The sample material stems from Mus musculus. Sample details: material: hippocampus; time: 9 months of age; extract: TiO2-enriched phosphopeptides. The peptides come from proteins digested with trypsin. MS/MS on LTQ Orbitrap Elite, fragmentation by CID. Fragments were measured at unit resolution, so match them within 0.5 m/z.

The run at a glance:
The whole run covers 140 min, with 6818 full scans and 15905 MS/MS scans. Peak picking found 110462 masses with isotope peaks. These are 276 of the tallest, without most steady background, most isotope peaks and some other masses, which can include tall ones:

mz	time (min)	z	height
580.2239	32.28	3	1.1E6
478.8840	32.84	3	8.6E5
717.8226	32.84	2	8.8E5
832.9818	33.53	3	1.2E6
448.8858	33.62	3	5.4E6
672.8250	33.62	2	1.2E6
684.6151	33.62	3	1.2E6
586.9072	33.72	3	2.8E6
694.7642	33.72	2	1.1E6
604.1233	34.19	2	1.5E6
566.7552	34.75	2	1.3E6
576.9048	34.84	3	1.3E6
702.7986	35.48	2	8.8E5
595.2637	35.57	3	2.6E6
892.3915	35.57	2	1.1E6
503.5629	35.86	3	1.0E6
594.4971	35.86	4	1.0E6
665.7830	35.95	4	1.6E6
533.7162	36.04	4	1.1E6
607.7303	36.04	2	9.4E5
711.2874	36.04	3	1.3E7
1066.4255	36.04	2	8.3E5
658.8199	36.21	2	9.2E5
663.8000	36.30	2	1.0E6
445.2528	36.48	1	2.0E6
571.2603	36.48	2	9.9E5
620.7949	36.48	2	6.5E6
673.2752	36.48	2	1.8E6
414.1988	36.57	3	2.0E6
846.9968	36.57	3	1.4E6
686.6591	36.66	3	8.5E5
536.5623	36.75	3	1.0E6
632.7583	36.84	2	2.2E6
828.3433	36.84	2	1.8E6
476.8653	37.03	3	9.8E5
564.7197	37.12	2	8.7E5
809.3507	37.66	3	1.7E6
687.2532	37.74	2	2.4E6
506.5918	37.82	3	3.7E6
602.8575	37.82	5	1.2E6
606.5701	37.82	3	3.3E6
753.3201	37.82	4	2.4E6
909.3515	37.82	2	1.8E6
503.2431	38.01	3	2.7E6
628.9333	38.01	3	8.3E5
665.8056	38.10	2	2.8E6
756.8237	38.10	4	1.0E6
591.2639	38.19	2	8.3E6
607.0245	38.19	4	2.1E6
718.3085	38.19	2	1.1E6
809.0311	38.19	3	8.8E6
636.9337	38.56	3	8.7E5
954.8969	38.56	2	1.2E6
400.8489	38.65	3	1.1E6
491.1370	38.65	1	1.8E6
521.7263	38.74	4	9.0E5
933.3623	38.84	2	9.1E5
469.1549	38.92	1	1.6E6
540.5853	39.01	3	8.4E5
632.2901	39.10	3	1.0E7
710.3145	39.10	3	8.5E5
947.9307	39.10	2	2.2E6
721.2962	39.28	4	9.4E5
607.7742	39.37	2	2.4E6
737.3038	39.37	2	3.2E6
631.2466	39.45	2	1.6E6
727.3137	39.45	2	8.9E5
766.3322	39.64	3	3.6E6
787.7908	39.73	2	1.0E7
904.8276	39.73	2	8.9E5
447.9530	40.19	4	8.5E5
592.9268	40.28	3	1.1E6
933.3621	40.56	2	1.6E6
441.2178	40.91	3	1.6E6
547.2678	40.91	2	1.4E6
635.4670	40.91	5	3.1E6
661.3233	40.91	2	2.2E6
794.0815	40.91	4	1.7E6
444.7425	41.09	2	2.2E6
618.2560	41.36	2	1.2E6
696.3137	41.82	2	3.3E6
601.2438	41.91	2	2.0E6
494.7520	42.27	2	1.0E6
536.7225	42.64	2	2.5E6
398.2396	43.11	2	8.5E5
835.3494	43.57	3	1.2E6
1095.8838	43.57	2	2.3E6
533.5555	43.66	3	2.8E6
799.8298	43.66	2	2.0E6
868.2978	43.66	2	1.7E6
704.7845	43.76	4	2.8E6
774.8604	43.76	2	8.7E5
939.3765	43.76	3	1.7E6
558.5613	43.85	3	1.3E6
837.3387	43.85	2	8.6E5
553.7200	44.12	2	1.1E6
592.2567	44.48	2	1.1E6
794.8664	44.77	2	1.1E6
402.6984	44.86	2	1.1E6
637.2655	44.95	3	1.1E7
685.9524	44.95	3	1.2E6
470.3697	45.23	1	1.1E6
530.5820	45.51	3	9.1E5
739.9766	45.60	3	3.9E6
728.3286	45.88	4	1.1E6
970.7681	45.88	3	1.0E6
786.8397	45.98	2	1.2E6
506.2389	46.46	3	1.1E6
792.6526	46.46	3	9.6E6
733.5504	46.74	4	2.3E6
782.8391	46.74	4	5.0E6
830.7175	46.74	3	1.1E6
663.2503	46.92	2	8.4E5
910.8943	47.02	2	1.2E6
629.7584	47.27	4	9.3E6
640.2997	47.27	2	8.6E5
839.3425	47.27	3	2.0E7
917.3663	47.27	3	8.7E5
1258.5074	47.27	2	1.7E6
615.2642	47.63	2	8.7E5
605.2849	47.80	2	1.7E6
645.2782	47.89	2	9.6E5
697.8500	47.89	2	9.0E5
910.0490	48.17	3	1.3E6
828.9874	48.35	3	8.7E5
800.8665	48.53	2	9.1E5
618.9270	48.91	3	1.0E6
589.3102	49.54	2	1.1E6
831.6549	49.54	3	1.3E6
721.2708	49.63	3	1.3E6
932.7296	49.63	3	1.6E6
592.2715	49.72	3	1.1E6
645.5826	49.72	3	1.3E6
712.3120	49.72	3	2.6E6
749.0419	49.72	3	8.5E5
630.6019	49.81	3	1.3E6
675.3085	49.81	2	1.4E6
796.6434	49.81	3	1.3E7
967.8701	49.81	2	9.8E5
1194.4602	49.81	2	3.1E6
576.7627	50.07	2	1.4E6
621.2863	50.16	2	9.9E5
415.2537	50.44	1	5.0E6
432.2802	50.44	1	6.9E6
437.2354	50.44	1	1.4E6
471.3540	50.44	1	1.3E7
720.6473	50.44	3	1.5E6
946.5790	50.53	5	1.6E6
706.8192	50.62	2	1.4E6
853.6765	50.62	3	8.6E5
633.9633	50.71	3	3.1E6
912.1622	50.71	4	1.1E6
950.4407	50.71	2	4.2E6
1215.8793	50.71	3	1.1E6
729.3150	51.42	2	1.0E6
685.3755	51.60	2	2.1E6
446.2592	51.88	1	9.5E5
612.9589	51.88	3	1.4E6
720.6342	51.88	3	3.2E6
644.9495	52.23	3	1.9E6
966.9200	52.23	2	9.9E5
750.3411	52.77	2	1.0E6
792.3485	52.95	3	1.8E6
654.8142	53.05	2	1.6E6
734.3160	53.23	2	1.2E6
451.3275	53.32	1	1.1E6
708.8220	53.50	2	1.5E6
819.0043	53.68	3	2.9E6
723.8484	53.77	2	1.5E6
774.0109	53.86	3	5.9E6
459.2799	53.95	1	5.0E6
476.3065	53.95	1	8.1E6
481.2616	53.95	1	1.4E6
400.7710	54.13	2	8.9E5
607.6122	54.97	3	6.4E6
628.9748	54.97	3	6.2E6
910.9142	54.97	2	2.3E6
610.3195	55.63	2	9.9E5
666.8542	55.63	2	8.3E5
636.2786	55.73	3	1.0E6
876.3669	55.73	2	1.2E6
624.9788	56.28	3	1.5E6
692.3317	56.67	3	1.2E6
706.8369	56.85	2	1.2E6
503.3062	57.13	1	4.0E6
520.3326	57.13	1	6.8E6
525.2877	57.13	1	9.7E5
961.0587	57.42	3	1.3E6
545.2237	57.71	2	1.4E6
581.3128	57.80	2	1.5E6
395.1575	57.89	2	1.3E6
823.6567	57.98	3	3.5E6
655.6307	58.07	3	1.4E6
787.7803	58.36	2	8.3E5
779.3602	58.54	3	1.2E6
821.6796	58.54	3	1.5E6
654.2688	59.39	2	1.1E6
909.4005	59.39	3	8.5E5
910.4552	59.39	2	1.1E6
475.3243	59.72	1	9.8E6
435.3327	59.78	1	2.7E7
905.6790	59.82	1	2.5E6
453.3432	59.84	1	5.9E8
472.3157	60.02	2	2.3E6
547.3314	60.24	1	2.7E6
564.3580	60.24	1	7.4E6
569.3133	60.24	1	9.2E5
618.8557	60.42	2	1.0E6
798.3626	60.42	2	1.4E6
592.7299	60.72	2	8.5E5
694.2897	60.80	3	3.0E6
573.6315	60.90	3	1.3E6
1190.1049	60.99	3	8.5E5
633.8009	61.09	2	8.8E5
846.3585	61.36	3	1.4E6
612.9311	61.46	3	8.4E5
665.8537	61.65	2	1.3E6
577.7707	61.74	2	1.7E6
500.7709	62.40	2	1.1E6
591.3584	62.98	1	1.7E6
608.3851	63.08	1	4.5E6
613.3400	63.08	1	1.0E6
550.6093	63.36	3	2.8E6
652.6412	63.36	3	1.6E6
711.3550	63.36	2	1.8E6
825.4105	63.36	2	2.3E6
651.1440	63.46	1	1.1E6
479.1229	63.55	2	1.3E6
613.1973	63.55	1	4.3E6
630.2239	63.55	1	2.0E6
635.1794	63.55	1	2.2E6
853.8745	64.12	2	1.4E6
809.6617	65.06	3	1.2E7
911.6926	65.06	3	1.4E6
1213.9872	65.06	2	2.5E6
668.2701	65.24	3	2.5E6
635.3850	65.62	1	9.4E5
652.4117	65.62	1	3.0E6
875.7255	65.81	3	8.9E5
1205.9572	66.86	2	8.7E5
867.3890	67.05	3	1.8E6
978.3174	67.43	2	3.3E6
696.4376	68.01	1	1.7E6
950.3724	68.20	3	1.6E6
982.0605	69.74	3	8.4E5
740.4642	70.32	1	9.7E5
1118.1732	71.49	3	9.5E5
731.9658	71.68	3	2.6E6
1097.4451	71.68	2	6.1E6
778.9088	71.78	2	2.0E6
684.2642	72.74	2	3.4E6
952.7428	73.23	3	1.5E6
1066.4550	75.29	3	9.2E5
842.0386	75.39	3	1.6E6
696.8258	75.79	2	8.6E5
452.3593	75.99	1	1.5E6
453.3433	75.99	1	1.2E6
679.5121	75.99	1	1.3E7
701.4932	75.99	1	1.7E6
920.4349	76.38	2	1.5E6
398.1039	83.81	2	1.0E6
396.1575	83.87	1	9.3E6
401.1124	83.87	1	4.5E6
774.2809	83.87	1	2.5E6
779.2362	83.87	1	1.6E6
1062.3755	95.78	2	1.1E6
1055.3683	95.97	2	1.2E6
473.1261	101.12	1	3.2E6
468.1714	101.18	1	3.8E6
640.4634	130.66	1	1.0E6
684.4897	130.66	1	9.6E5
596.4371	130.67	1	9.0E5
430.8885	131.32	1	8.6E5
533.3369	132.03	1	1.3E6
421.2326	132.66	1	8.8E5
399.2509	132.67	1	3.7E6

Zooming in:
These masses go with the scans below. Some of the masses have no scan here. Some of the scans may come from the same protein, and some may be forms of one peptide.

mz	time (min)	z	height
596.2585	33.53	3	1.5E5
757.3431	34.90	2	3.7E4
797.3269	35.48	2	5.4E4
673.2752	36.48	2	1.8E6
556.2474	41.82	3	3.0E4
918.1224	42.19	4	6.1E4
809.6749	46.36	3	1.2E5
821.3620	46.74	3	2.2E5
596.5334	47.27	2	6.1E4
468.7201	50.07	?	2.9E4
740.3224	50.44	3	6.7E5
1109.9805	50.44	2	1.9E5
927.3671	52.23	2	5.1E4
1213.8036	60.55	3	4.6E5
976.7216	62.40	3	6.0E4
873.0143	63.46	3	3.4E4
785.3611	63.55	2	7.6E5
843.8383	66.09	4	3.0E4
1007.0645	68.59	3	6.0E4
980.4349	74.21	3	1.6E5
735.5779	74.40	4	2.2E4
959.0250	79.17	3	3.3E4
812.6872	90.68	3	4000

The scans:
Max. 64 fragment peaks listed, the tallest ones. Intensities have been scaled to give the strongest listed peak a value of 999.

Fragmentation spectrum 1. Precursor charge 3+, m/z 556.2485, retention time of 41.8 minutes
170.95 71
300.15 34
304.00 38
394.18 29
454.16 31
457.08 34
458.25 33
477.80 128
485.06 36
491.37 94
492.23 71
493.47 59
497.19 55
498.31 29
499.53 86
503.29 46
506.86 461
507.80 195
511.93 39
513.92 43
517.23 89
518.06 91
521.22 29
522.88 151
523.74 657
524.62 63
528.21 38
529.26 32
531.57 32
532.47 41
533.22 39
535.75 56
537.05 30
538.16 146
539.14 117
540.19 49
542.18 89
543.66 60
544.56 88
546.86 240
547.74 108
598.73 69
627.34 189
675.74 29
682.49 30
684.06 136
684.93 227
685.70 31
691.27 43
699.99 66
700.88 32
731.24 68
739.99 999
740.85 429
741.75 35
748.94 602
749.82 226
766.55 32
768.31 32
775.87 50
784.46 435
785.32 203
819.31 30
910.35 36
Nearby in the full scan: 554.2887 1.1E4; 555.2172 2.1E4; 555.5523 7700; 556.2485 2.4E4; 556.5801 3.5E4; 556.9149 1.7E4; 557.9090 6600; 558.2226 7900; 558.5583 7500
Ions assigned: 300.15 b3; 454.16 b5-NH3; 477.80 y7++; 523.74 precursor-H3PO4+++; 542.18 y8++; 598.73 y9++; 627.34 y10++; 682.49 b12++; 684.06 y11++; 699.99 y12-H3PO4++; 739.99 y12-H2O++; 748.94 y12++; 784.46 y13++
First choice: VAENGLES[Phospho]PEKEER, 99%

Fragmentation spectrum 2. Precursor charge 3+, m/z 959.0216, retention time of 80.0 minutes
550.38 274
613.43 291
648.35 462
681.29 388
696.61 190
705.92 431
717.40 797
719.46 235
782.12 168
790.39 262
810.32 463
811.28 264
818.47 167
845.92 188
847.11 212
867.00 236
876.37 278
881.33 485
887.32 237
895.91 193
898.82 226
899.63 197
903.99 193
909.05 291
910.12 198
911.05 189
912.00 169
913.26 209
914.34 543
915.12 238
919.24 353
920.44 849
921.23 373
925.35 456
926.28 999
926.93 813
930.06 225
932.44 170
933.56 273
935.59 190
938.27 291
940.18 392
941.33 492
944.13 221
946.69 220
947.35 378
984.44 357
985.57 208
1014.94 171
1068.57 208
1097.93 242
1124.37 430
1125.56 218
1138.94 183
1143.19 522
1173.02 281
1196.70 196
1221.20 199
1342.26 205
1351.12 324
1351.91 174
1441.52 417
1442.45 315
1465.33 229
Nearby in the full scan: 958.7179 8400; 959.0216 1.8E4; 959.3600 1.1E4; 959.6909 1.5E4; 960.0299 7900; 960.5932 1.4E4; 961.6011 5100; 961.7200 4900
Ions assigned: 550.38 y4; 613.43 y11++; 681.29 y5; 705.92 y14++; 790.39 b14++; 810.32 y6; 811.28 y6 isotope; 876.37 b16++; 881.33 y7; 895.91 b17-H2O++; 926.28 precursor-H3PO4+++; 933.56 b18++; 984.44 b20-H3PO4++; 1097.93 b21++; 1124.37 y10; 1125.56 y10 isotope; 1221.20 b23++; 1351.12 b25++; 1465.33 b12
First choice: VQEAQDS[Phospho]DS[Phospho]DTEGGATGGEAEMDFLR, 55%; VQEAQDS[Phospho]DSDT[Phospho]EGGATGGEAEMDFLR, 10%; VQEAQDSDS[Phospho]DT[Phospho]EGGATGGEAEMDFLR, 10%; another sequence or form, 25%

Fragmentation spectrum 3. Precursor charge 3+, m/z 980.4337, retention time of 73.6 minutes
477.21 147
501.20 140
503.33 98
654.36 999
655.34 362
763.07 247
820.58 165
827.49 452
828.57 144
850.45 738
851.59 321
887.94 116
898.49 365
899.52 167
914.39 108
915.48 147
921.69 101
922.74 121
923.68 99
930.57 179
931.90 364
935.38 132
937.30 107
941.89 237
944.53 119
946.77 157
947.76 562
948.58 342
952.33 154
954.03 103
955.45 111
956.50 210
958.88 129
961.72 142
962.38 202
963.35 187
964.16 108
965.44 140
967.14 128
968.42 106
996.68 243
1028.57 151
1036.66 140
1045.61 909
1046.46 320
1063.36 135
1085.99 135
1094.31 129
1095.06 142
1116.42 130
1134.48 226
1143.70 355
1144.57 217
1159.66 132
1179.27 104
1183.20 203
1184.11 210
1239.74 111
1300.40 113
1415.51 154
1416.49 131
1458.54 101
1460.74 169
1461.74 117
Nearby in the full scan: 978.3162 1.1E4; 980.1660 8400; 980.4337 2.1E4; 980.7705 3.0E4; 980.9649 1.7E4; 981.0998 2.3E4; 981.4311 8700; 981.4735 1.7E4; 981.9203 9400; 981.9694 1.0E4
Ions assigned: 477.21 b4-H3PO4; 654.36 y6; 655.34 y6 isotope; 763.07 y14++; 820.58 y15++; 850.45 y8; 851.59 y8 isotope; 915.48 b16-H2O++; 935.38 b8-H3PO4; 947.76 precursor-H3PO4+++; 954.03 y18++; 996.68 b18-H3PO4++; 1045.61 b18++; 1094.31 b19++ or b20-H3PO4++; 1143.70 b20++; 1183.20 y22++ or b21-H2O++; 1300.40 b11; 1415.51 b12; 1416.49 b12 isotope
First choice: TYET[Phospho]PPPS[Phospho]PGLDPTFSNQPVPPDAVR, 60%; T[Phospho]YETPPPS[Phospho]PGLDPTFSNQPVPPDAVR, 20%; TY[Phospho]ETPPPS[Phospho]PGLDPTFSNQPVPPDAVR, 5%

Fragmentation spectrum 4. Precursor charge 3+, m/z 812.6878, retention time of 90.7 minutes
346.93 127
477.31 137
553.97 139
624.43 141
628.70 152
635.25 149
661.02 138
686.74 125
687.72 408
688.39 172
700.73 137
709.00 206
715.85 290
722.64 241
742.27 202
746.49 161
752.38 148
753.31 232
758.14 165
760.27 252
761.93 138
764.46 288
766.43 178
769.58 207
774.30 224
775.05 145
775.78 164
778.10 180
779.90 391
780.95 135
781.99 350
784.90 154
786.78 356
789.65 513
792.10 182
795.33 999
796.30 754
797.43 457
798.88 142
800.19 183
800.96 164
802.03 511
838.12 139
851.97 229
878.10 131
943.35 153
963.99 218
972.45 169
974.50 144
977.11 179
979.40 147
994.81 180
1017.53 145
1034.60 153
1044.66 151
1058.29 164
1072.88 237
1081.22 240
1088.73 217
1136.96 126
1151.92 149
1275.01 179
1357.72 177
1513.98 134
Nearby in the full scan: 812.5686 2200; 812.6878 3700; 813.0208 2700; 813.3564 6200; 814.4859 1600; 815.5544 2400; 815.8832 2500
Ions assigned: no assignments
First choice: no reliable match

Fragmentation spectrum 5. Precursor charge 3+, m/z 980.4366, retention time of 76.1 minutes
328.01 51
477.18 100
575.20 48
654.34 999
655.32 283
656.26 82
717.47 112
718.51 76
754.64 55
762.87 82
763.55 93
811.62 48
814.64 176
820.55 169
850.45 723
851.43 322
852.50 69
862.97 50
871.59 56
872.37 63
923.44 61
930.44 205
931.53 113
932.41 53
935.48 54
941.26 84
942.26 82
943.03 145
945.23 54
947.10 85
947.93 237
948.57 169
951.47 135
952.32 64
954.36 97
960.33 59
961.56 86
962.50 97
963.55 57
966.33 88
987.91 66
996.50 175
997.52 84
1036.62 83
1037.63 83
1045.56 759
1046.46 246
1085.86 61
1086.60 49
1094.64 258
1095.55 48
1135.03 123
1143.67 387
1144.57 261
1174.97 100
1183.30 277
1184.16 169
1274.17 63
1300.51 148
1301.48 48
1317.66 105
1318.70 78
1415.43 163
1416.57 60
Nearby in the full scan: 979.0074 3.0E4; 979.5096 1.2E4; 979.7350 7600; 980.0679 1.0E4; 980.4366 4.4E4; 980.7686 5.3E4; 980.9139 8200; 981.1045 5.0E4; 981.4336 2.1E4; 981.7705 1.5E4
Ions assigned: 477.18 b4-H3PO4; 575.20 b4; 654.34 y6; 655.32 y6 isotope; 762.87 y14++; 811.62 y15-H2O++; 820.55 y15++; 850.45 y8; 851.43 y8 isotope; 935.48 b8-H3PO4; 947.93 precursor-H3PO4+++; 954.36 y18++; 961.56 y9-NH3; 996.50 b18-H3PO4++; 1036.62 b18-H2O++; 1037.63 y19++; 1045.56 b18++; 1094.64 b20-H3PO4++; 1143.67 b20++; 1183.30 y22++ or b21-H2O++; 1300.51 b11; 1301.48 b11 isotope; 1317.66 b12-H3PO4; 1318.70 b12-H3PO4 isotope; 1415.43 b12; 1416.57 b12 isotope
First choice: TYET[Phospho]PPPS[Phospho]PGLDPTFSNQPVPPDAVR, 60%; T[Phospho]YETPPPS[Phospho]PGLDPTFSNQPVPPDAVR, 15%; TY[Phospho]ETPPPS[Phospho]PGLDPTFSNQPVPPDAVR, 10%; another sequence or form, 15%

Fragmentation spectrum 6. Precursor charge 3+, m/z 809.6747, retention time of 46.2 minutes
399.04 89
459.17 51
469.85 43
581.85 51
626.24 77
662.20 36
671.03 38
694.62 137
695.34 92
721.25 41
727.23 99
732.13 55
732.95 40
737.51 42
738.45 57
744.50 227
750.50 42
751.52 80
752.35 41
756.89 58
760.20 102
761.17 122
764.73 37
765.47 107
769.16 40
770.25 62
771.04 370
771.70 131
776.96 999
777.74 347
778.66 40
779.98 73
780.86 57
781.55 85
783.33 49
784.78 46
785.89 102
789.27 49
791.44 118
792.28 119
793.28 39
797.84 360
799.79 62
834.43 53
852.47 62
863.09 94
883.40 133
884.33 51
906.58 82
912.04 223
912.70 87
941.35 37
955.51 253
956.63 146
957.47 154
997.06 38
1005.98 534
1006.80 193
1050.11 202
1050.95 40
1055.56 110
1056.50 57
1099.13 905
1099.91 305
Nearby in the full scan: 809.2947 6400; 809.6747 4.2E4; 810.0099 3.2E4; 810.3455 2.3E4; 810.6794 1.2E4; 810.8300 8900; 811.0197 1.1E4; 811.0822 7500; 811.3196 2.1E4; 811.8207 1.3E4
Ions assigned: 459.17 y4; 626.24 y5; 694.62 y12++; 761.17 b21+++; 776.96 precursor-H3PO4+++; 785.89 y14-H3PO4++; 834.43 y15-H3PO4++; 852.47 b17-H3PO4++; 863.09 y16-H3PO4++; 883.40 y15++; 906.58 y17-H3PO4++; 912.04 y16++; 941.35 b10-H3PO4; 955.51 y17++; 1005.98 y18++; 1050.11 y20-H3PO4++; 1055.56 y19++; 1099.13 y20++
First choice: TESVTSGPLS[Phospho]PEGS[Phospho]PSKS[Phospho]PSKK, 80%; TESVTSGPLS[Phospho]PEGS[Phospho]PSKSPS[Phospho]KK, 10%; TESVTSGPLS[Phospho]PEGSPS[Phospho]KS[Phospho]PSKK, 5%

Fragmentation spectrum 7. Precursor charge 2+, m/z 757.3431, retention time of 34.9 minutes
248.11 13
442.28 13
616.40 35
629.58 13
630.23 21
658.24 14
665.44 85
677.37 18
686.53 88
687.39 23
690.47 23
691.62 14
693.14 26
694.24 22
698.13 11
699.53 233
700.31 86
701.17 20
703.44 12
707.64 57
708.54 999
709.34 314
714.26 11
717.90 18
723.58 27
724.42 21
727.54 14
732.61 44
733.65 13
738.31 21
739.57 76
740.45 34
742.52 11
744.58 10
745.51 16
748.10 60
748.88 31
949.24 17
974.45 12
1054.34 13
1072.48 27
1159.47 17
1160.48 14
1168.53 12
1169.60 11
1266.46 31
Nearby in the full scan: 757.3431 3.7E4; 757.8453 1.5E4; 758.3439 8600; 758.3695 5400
Ions assigned: 616.40 y12-H3PO4++; 665.44 y12++; 708.54 precursor-H3PO4++; 974.45 y9-H3PO4; 1072.48 y9; 1168.53 b12-H3PO4; 1266.46 b12
First choice: SPAVSPSKTS[Phospho]EDTK, 45%; SPAVSPS[Phospho]KTSEDTK, 25%; SPAVSPSKT[Phospho]SEDTK, 20%

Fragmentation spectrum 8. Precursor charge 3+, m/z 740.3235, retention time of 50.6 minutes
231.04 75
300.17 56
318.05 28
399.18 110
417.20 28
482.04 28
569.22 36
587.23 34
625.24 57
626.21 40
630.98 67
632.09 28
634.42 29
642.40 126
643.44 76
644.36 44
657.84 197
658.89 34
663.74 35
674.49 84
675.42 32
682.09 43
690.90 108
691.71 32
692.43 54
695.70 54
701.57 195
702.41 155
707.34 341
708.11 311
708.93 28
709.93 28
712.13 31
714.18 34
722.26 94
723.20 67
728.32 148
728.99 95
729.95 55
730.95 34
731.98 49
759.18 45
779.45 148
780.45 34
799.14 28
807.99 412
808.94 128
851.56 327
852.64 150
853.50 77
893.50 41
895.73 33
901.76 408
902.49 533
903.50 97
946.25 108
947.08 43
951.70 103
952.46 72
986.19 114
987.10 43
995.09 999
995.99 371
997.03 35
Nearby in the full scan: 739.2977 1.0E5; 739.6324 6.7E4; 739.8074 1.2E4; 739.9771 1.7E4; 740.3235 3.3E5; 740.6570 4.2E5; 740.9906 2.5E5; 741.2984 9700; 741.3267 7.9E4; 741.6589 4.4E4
Ions assigned: 231.04 b2; 300.17 b3-H2O; 318.05 b3; 399.18 b4-H2O; 417.20 b4; 587.23 b6-H2O; 674.49 y12++; 707.34 precursor-H3PO4+++; 722.26 y13-NH3++ or y13-H2O++; 779.45 y14++; 807.99 y15++; 851.56 y16++; 901.76 y17++; 946.25 y19-H3PO4++; 951.70 y18++; 986.19 y19-H2O++; 995.09 y19++
First choice: TESVTSGPLS[Phospho]PEGSPSKS[Phospho]PSK, 40%; TESVTSGPLSPEGS[Phospho]PSKS[Phospho]PSK, 20%; TESVTSGPLS[Phospho]PEGS[Phospho]PSKSPSK, 15%; TESVTSGPLS[Phospho]PEGSPSKSPS[Phospho]K, 5%; another sequence or form, 20%

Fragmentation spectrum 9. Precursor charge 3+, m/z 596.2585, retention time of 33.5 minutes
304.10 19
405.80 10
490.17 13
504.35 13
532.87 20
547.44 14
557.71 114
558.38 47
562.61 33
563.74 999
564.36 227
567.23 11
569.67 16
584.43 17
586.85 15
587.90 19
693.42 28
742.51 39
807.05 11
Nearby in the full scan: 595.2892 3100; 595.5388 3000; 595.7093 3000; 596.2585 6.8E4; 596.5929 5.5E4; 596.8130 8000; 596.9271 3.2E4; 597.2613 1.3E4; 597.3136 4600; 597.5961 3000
Ions assigned: 562.61 y11++; 563.74 precursor-H3PO4+++; 693.42 b17-H3PO4++; 742.51 b17++
First choice: RGPGAAGPGASGS[Phospho]GHGEER, 65%; RGPGAAGPGAS[Phospho]GSGHGEER, 25%

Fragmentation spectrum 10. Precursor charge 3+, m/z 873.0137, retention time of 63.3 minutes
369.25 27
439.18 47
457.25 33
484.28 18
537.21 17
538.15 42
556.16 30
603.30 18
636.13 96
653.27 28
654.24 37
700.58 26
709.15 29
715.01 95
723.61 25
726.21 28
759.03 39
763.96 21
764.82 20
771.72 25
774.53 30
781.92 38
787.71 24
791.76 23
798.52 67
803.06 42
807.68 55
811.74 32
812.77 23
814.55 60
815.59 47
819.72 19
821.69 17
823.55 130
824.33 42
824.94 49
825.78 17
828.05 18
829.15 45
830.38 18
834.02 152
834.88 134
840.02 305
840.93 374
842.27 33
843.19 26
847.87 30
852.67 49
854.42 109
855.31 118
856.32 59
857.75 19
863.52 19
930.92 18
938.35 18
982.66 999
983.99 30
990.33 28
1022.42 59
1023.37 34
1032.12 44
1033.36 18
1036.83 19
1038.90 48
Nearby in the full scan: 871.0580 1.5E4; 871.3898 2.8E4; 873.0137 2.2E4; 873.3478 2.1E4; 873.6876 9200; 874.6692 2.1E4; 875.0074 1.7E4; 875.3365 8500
Ions assigned: 457.25 b4-H3PO4; 636.13 b5-H2O; 653.27 b6-H3PO4; 654.24 b5; 715.01 y12++; 798.52 y13++; 834.02 y14++; 982.66 y17++; 1022.42 b9; 1023.37 b9 isotope; 1032.12 y18++
First choice: [Acetyl]-S[Phospho]EDTVPEAAS[Phospho]PPPSQGQHYFDR, 75%; [Acetyl]-S[Phospho]EDTVPEAASPPPS[Phospho]QGQHYFDR, 5%; [Acetyl]-SEDT[Phospho]VPEAAS[Phospho]PPPSQGQHYFDR, 5%

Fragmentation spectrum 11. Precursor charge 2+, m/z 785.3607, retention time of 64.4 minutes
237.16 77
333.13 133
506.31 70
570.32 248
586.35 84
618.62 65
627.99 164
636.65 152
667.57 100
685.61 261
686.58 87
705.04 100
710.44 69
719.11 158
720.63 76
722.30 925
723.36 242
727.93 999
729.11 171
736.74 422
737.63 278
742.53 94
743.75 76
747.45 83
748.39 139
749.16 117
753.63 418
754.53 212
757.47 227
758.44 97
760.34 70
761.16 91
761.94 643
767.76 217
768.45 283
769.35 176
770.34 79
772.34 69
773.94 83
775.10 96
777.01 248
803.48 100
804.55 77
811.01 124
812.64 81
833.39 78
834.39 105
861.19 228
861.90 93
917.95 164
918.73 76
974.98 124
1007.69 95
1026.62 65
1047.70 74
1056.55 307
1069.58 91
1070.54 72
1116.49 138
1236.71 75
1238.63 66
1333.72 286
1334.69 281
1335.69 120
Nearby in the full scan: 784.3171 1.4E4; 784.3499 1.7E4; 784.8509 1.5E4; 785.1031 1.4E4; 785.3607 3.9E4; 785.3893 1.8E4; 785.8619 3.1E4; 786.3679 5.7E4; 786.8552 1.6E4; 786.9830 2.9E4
Ions assigned: 333.13 y3; 685.61 y12++; 736.74 precursor-H3PO4++; 768.45 b7; 769.35 b7 isotope; 1026.62 b10-H3PO4
First choice: SLSS[Phospho]PTDNLELSAR, 60%; SLS[Phospho]SPTDNLELSAR, 25%; another sequence or form, 15%

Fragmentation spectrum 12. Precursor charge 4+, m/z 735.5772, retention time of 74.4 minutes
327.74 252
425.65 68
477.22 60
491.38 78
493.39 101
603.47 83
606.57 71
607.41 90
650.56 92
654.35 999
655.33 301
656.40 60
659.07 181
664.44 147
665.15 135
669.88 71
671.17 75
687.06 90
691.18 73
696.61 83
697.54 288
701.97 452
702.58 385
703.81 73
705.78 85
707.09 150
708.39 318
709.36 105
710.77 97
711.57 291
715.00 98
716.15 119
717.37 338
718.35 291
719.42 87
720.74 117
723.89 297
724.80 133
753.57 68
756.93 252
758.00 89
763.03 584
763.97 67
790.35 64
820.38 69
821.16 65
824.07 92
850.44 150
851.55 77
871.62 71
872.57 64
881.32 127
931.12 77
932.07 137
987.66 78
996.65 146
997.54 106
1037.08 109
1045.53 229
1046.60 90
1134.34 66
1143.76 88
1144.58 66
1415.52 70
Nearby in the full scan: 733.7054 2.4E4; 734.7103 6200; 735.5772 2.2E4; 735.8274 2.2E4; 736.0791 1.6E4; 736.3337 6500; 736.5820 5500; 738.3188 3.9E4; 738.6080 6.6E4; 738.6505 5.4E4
Ions assigned: 425.65 y8++; 477.22 b4-H3PO4; 654.35 y6; 655.33 y6 isotope; 671.17 b6-H3PO4; 711.57 precursor-H3PO4++++; 753.57 y7; 756.93 b13++; 763.03 y14++; 820.38 y15++; 850.44 y8; 851.55 y8 isotope; 881.32 b15++; 996.65 b18-H3PO4++; 1045.53 b18++; 1143.76 b20++; 1415.52 b12
First choice: TYET[Phospho]PPPS[Phospho]PGLDPTFSNQPVPPDAVR, 75%; T[Phospho]YETPPPS[Phospho]PGLDPTFSNQPVPPDAVR, 10%

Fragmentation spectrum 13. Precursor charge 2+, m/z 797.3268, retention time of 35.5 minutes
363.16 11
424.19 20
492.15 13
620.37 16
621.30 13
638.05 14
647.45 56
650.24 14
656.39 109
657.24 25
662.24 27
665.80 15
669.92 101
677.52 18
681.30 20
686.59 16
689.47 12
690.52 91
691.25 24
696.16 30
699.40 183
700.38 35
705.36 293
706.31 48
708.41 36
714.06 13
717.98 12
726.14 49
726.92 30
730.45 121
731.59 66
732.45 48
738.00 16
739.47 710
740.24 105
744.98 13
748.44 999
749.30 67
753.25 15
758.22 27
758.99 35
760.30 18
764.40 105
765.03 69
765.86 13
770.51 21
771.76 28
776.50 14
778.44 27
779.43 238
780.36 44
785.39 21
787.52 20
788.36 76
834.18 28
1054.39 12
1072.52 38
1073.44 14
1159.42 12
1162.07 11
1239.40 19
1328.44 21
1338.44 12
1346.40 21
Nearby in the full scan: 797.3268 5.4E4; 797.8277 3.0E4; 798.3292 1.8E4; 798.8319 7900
Ions assigned: 424.19 b5-H3PO4; 656.39 y12-H3PO4++; 662.24 y6-H3PO4; 669.92 y11++; 705.36 y12++; 748.44 precursor-H3PO4++; 788.36 precursor-H2O++; 834.18 b8; 1072.52 y9; 1073.44 y9 isotope; 1328.44 b12-H2O; 1346.40 b12
First choice: SPAVS[Phospho]PSKTS[Phospho]EDTK, 55%; SPAVS[Phospho]PSKT[Phospho]SEDTK, 40%

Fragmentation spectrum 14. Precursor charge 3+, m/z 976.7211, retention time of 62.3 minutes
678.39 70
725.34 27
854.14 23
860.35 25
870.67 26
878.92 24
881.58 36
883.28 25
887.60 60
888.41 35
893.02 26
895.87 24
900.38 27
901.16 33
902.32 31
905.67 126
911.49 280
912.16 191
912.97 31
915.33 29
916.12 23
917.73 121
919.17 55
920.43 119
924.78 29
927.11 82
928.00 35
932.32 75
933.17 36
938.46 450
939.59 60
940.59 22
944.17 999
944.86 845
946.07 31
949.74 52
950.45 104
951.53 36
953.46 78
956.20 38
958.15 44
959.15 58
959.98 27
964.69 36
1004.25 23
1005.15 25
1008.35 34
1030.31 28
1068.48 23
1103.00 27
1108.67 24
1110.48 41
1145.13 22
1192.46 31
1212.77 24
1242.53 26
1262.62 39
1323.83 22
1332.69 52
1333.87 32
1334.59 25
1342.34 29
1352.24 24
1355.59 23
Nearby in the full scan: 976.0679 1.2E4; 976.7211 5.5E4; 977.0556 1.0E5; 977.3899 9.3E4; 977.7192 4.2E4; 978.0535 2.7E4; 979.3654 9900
Ions assigned: 725.34 y5; 915.33 b8; 920.43 y22+++; 932.32 b9-H3PO4; 933.17 b9-H3PO4 isotope; 944.17 precursor-H3PO4+++; 953.46 y7; 1030.31 b9; 1068.48 y8; 1110.48 b20-H3PO4++; 1334.59 y10
First choice: IGHHSTS[Phospho]DDSSAYRS[Phospho]VDEVNYWDK, 15%; IGHHS[Phospho]TSDDSSAYRS[Phospho]VDEVNYWDK, 15%; IGHHST[Phospho]SDDSSAYRS[Phospho]VDEVNYWDK, 15%; IGHHSTS[Phospho]DDS[Phospho]SAYRSVDEVNYWDK, 10%; another sequence or form, 45%

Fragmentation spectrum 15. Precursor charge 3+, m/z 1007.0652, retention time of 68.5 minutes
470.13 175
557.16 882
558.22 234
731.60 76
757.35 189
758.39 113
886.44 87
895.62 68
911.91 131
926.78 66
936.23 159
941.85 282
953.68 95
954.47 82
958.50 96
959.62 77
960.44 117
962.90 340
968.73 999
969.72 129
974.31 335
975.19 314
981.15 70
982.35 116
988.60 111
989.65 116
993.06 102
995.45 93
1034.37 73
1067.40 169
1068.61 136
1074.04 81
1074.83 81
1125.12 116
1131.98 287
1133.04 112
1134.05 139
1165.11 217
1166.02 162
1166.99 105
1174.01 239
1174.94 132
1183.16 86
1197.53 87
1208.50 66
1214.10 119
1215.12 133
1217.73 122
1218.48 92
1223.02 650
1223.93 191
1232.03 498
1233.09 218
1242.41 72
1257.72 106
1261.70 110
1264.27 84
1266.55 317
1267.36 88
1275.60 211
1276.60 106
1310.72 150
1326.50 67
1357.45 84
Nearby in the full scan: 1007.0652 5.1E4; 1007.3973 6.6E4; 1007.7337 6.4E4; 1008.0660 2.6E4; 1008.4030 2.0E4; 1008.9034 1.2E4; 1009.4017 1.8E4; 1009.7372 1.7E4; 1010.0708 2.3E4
Ions assigned: 470.13 y4; 557.16 y5; 558.22 y5 isotope; 757.35 y7; 758.39 y7 isotope; 886.44 y8; 911.91 y15++; 968.73 y24+++; 974.31 precursor-H3PO4+++; 1067.40 b17++ or y18-H2O++; 1131.98 b18++ or y19-H2O++; 1183.16 b20-H3PO4++; 1197.53 b10; 1223.02 b20-H2O++; 1232.03 b20++; 1261.70 y22-H3PO4++ or y21++; 1266.55 b21-H2O++; 1275.60 b21++; 1310.72 y22++ or y11; 1326.50 b11
First choice: DHFPIEEAEEEDTS[Phospho]S[Phospho]QEESISPTPR, 40%; DHFPIEEAEEEDT[Phospho]SS[Phospho]QEESISPTPR, 25%; DHFPIEEAEEEDT[Phospho]S[Phospho]SQEESISPTPR, 20%

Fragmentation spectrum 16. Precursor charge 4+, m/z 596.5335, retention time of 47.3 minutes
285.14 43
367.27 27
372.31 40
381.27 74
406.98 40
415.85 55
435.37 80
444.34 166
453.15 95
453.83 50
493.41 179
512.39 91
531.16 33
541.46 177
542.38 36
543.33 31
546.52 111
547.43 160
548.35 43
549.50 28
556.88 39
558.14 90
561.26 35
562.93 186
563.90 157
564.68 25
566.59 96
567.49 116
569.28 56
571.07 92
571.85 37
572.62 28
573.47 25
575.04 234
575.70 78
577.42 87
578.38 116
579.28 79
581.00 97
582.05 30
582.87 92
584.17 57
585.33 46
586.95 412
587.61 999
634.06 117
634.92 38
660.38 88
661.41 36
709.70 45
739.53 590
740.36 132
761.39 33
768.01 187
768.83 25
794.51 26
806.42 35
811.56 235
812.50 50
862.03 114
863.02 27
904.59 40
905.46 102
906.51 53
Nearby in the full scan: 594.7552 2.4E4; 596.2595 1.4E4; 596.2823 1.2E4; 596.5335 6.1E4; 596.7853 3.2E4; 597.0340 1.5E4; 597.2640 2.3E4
Ions assigned: 453.15 b9++; 493.41 y14+++ or y10-H3PO4++; 512.39 y15+++; 541.46 y16+++; 546.52 y5; 558.14 b11++; 561.26 b5; 575.04 y17+++; 660.38 b6; 661.41 b6 isotope; 739.53 y14++; 761.39 b7; 768.01 y15++; 811.56 y16++; 862.03 y17++; 905.46 b9; 906.51 b9 isotope
First choice: DKTESVTSGPLSPEGS[Phospho]PSKSPSK isolated at M+1, 45%; DKTESVTSGPLSPEGSPSKS[Phospho]PSK isolated at M+1, 25%; DKTESVTSGPLS[Phospho]PEGSPSKSPSK isolated at M+1, 10%; DKTESVTSGPLSPEGSPS[Phospho]KSPSK isolated at M+1, 5%; another sequence or form, 15%

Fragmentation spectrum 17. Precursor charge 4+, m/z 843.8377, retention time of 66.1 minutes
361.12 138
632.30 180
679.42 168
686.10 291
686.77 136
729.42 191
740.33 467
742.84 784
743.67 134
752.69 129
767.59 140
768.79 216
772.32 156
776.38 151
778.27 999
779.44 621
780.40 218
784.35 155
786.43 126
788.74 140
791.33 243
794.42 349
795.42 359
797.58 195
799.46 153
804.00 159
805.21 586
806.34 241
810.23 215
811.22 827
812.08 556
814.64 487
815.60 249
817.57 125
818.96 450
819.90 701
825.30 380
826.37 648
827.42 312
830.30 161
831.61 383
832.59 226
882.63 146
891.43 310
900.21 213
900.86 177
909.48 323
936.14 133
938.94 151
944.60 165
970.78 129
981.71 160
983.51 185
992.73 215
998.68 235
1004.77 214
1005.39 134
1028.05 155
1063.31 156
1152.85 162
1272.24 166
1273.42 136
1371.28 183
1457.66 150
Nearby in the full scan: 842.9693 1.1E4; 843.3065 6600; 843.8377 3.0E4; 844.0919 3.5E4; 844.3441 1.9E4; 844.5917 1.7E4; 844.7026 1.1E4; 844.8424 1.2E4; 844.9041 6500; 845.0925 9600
Ions assigned: 361.12 y4; 772.32 y9-NH3; 1063.31 b21++; 1272.24 b11 or b27-H3PO4++; 1371.28 b12; 1457.66 b14-H3PO4 or b31-H3PO4++
First choice: ATEEEDS[Phospho]DEDAVLAPSGVTGAGTGDEGDGQAPGST, 45%; AT[Phospho]EEEDSDEDAVLAPSGVTGAGTGDEGDGQAPGST, 15%; another sequence or form, 40%

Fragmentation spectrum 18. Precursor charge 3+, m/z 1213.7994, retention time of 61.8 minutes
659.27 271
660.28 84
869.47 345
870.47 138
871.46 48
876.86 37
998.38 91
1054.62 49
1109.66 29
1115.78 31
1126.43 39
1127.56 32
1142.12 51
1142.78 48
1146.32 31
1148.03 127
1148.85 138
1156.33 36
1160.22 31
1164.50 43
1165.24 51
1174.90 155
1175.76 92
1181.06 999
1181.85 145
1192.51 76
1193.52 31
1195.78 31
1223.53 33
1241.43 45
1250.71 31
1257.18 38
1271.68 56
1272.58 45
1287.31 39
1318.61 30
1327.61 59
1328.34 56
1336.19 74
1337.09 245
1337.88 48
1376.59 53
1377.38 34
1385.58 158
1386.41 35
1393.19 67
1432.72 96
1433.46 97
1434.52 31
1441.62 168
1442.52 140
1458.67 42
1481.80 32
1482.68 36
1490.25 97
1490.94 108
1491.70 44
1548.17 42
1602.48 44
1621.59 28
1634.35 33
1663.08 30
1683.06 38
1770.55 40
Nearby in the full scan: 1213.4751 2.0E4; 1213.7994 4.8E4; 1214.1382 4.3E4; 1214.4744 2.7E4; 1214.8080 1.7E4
Ions assigned: 659.27 y7; 869.47 y9; 870.47 y9 isotope; 998.38 y10; 1054.62 y20-H3PO4++; 1126.43 y11; 1127.56 y11 isotope; 1148.85 b19++; 1181.06 precursor-H3PO4+++; 1223.53 y12-H2O; 1241.43 y12; 1318.61 b11; 1385.58 b23++; 1432.72 y25++; 1433.46 b12; 1434.52 b12 isotope; 1441.62 b25-H3PO4++; 1490.25 y26++ or b26-H3PO4++; 1490.94 b25++; 1663.08 y30-H3PO4++; 1770.55 b15
First choice: SQSELDDQHDYDS[Phospho]VAS[Phospho]DEDTDQEPLPSAGATR isolated at M+1, 60%; SQSELDDQHDYDS[Phospho]VASDEDT[Phospho]DQEPLPSAGATR isolated at M+1, 10%; SQSELDDQ[Deamidated]HDYDS[Phospho]VASDEDT[Phospho]DQEPLPSAGATR, 5%; another sequence or form, 25%

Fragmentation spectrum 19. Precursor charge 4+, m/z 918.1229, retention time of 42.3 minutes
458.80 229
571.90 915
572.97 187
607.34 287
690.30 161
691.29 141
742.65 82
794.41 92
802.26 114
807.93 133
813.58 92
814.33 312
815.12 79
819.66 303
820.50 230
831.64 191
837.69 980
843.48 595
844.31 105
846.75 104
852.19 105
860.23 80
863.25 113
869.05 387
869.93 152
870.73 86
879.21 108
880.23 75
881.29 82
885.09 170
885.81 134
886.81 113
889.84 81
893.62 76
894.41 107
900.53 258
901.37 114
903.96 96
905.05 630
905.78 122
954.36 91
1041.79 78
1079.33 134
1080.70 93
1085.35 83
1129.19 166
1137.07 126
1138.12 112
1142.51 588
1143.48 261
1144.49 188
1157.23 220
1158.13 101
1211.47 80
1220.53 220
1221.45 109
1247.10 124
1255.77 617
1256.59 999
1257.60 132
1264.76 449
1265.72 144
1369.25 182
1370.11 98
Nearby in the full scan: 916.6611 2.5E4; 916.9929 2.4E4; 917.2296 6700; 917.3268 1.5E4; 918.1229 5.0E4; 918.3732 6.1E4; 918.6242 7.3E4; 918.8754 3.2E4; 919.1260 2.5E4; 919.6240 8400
Ions assigned: 458.80 y7++; 571.90 y9++; 607.34 y10++; 690.30 y5; 802.26 y6-NH3; 819.66 y6 or b23+++; 852.19 b16++; 881.29 b7-NH3; 893.62 precursor-H3PO4++++; 1041.79 y18++; 1085.35 y19++ or b10-H3PO4; 1142.51 y9; 1143.48 y9 isotope; 1157.23 y21++; 1255.77 b24-H2O++; 1264.76 b24++
First choice: QRSDDES[Phospho]PSTSSGSSDADQRDPAAPEPEEQEER, 55%; QRS[Phospho]DDESPSTSSGSSDADQRDPAAPEPEEQEER, 20%; another sequence or form, 25%

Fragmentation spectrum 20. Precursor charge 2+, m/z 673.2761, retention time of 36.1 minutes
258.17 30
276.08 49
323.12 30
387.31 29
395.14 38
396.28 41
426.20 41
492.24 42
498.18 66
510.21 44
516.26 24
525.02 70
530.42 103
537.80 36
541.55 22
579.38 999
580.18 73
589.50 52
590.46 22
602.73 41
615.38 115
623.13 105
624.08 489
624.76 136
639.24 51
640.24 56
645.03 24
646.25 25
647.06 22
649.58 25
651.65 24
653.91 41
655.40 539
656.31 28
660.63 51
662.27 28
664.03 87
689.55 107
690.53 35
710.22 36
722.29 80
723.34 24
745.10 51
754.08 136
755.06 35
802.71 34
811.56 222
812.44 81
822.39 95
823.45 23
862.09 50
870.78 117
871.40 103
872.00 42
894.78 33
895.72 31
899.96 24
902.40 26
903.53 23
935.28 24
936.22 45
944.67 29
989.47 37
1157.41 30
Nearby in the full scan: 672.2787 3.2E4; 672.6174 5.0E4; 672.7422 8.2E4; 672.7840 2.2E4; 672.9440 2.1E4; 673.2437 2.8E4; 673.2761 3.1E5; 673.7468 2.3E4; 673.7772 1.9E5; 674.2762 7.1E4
Ions assigned: 258.17 a3; 426.20 b5-H3PO4; 498.18 y4; 530.42 y10-H3PO4++; 579.38 y10++; 624.08 precursor-H3PO4++; 664.03 precursor-H2O++; 822.39 y7; 823.45 y7 isotope; 935.28 b9; 989.47 y8; 1157.41 y10
First choice: STPAS[Phospho]PVQSPS[Phospho]K, 45%; STPAS[Phospho]PVQS[Phospho]PSK, 35%; another sequence or form, 20%

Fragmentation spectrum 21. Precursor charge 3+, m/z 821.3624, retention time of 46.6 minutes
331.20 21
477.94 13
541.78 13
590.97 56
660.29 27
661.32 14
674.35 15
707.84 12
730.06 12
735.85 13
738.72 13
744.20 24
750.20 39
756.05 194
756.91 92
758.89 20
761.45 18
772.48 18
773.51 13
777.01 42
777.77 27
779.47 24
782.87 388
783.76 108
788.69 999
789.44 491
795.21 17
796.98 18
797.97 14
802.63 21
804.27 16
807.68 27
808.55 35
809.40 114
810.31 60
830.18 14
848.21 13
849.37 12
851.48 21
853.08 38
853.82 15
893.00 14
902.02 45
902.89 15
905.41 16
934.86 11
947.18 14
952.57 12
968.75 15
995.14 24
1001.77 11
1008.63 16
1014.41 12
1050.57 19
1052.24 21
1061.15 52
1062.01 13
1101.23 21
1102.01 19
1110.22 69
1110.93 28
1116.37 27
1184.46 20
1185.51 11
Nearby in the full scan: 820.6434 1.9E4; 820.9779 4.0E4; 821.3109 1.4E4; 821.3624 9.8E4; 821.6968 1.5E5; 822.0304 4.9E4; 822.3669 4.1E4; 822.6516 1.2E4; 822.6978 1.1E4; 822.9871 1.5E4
Ions assigned: 331.20 y3; 590.97 y11++; 660.29 b6; 661.32 b6 isotope; 758.89 y15-H3PO4++; 779.47 y14++; 782.87 b15++ or y22+++; 788.69 precursor-H3PO4+++; 802.63 y16-H3PO4++; 851.48 y16++; 853.08 y17-H3PO4++; 902.02 y17++; 995.14 y19++; 1061.15 y21-H3PO4++; 1184.46 b12-H3PO4; 1185.51 b12-H3PO4 isotope
First choice: DKTESVTSGPLS[Phospho]PEGSPSKS[Phospho]PSK, 55%; DKTESVTSGPLS[Phospho]PEGSPS[Phospho]KSPSK, 10%; DKTESVTSGPLSPEGS[Phospho]PSKS[Phospho]PSK, 10%; DKTESVTSGPLS[Phospho]PEGS[Phospho]PSKSPSK, 10%

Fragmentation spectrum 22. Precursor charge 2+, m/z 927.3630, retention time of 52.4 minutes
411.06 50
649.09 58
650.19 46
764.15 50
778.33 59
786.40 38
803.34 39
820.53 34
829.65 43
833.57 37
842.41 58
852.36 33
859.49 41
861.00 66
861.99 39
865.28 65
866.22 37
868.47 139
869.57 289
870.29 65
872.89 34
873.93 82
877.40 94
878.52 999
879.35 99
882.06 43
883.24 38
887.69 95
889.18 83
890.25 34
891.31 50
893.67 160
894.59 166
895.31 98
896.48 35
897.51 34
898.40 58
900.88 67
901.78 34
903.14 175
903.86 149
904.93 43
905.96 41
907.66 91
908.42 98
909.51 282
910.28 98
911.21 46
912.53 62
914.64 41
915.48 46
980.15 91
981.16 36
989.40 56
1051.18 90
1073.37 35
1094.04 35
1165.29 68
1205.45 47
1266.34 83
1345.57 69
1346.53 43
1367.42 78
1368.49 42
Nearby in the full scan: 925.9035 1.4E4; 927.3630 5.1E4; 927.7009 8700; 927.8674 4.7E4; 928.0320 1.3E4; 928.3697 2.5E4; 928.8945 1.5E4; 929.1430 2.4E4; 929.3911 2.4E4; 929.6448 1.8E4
Ions assigned: 649.09 y5; 764.15 y6; 803.34 b8; 865.28 y7; 866.22 y7 isotope; 878.52 precursor-H3PO4++; 980.15 y8; 981.16 y8 isotope; 989.40 b10; 1051.18 y9; 1073.37 b11-NH3; 1165.29 y10; 1205.45 b12; 1266.34 y11; 1367.42 y12; 1368.49 y12 isotope
First choice: GLGQMTTNADTDGDS[Phospho]YK, 60%; GLGQMTTNADTDGDSY[Phospho]K, 35%

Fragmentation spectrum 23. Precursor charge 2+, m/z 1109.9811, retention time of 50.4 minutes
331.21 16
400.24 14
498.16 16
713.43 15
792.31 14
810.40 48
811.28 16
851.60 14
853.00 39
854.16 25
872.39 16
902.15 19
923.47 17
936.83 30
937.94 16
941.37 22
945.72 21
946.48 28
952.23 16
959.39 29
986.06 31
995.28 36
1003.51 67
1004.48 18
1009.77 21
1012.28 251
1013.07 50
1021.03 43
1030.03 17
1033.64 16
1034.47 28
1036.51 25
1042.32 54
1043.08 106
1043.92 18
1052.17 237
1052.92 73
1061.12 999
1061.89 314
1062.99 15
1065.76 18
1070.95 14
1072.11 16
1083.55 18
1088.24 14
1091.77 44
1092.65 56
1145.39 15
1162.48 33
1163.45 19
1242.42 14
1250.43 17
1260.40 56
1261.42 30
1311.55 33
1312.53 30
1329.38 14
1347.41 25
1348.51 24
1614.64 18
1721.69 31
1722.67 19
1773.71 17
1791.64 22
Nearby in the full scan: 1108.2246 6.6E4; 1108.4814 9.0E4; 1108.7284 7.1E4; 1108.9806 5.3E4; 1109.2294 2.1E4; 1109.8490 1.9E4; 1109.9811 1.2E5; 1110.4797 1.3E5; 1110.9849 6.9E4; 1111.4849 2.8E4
Ions assigned: 400.24 y4-H3PO4; 498.16 y4; 810.40 y7; 811.28 y7 isotope; 941.37 b10-H2O; 986.06 y19-H2O++; 1034.47 y9; 1061.12 precursor-H3PO4++; 1162.48 y11-H3PO4; 1260.40 y11; 1261.42 y11 isotope; 1311.55 b14-H3PO4; 1312.53 b14-H3PO4 isotope; 1347.41 y12; 1348.51 y12 isotope; 1721.69 b17; 1722.67 b17 isotope
First choice: TESVTSGPLSPEGS[Phospho]PSKS[Phospho]PSK, 75%; TESVTSGPLSPEGSPS[Phospho]KS[Phospho]PSK, 10%; TESVTSGPLSPEGS[Phospho]PSKSPS[Phospho]K, 5%

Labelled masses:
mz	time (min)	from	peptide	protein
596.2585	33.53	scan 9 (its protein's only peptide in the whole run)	RGPGAAGPGASGS[Phospho]GHGEER (site uncertain)	Adra2a (rests on one peptide)
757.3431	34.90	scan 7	SPAVSPSKTS[Phospho]EDTK (site uncertain)	Add2
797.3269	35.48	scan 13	SPAVS[Phospho]PSKTS[Phospho]EDTK (site uncertain)	Add2
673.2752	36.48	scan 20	STPAS[Phospho]PVQSPS[Phospho]K (site uncertain)	Add2
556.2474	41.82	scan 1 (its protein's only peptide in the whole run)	VAENGLES[Phospho]PEKEER	Lmtk3 (rests on one peptide)
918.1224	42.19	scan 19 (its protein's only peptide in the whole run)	QRSDDES[Phospho]PSTSSGSSDADQRDPAAPEPEEQEER (uncertain)	Ube2e3, if the peptide is right (rests on one peptide)
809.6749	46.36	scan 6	TESVTSGPLS[Phospho]PEGS[Phospho]PSKS[Phospho]PSKK (site uncertain)	Add2
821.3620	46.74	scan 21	DKTESVTSGPLS[Phospho]PEGSPSKS[Phospho]PSK (site uncertain)	Add2
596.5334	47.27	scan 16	DKTESVTSGPLSPEGS[Phospho]PSKSPSK isolated at M+1 (site uncertain)	Add2
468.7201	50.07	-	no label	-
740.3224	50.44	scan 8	TESVTSGPLS[Phospho]PEGSPSKS[Phospho]PSK (site uncertain)	Add2
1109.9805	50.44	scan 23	TESVTSGPLSPEGS[Phospho]PSKS[Phospho]PSK (site uncertain)	Add2
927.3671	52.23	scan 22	GLGQMTTNADTDGDS[Phospho]YK (site uncertain)	Add2
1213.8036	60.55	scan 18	SQSELDDQHDYDS[Phospho]VAS[Phospho]DEDTDQEPLPSAGATR isolated at M+1 (uncertain)	Git1, if the peptide is right
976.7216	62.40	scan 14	IGHHSTS[Phospho]DDSSAYRS[Phospho]VDEVNYWDK (only a guess)	Bckdha, if the peptide is right
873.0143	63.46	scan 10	[Acetyl]-S[Phospho]EDTVPEAAS[Phospho]PPPSQGQHYFDR (site uncertain)	Add2
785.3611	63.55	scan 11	SLSS[Phospho]PTDNLELSAR (uncertain)	Git1, if the peptide is right
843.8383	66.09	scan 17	ATEEEDS[Phospho]DEDAVLAPSGVTGAGTGDEGDGQAPGST (only a guess)	Ranbp3, if the peptide is right
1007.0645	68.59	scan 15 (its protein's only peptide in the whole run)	DHFPIEEAEEEDTS[Phospho]S[Phospho]QEESISPTPR (site uncertain)	Tanc1 (rests on one peptide)
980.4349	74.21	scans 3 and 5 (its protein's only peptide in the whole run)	TYET[Phospho]PPPS[Phospho]PGLDPTFSNQPVPPDAVR (site uncertain)	Mpp2 (rests on one peptide)
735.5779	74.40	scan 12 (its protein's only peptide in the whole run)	TYET[Phospho]PPPS[Phospho]PGLDPTFSNQPVPPDAVR (site uncertain)	Mpp2 (rests on one peptide)
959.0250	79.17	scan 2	VQEAQDS[Phospho]DS[Phospho]DTEGGATGGEAEMDFLR (uncertain)	Sirt2, if the peptide is right
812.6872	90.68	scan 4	no label	-

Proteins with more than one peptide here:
- Scans 6, 7, 8, 10, 13, 16, 20, 21, 22 and 23: 7 peptides of Beta-adducin (Add2, Q9QYB8). These scans cover residues 2-23, 598-609, 614-627 and 664-704 of its 725 residues.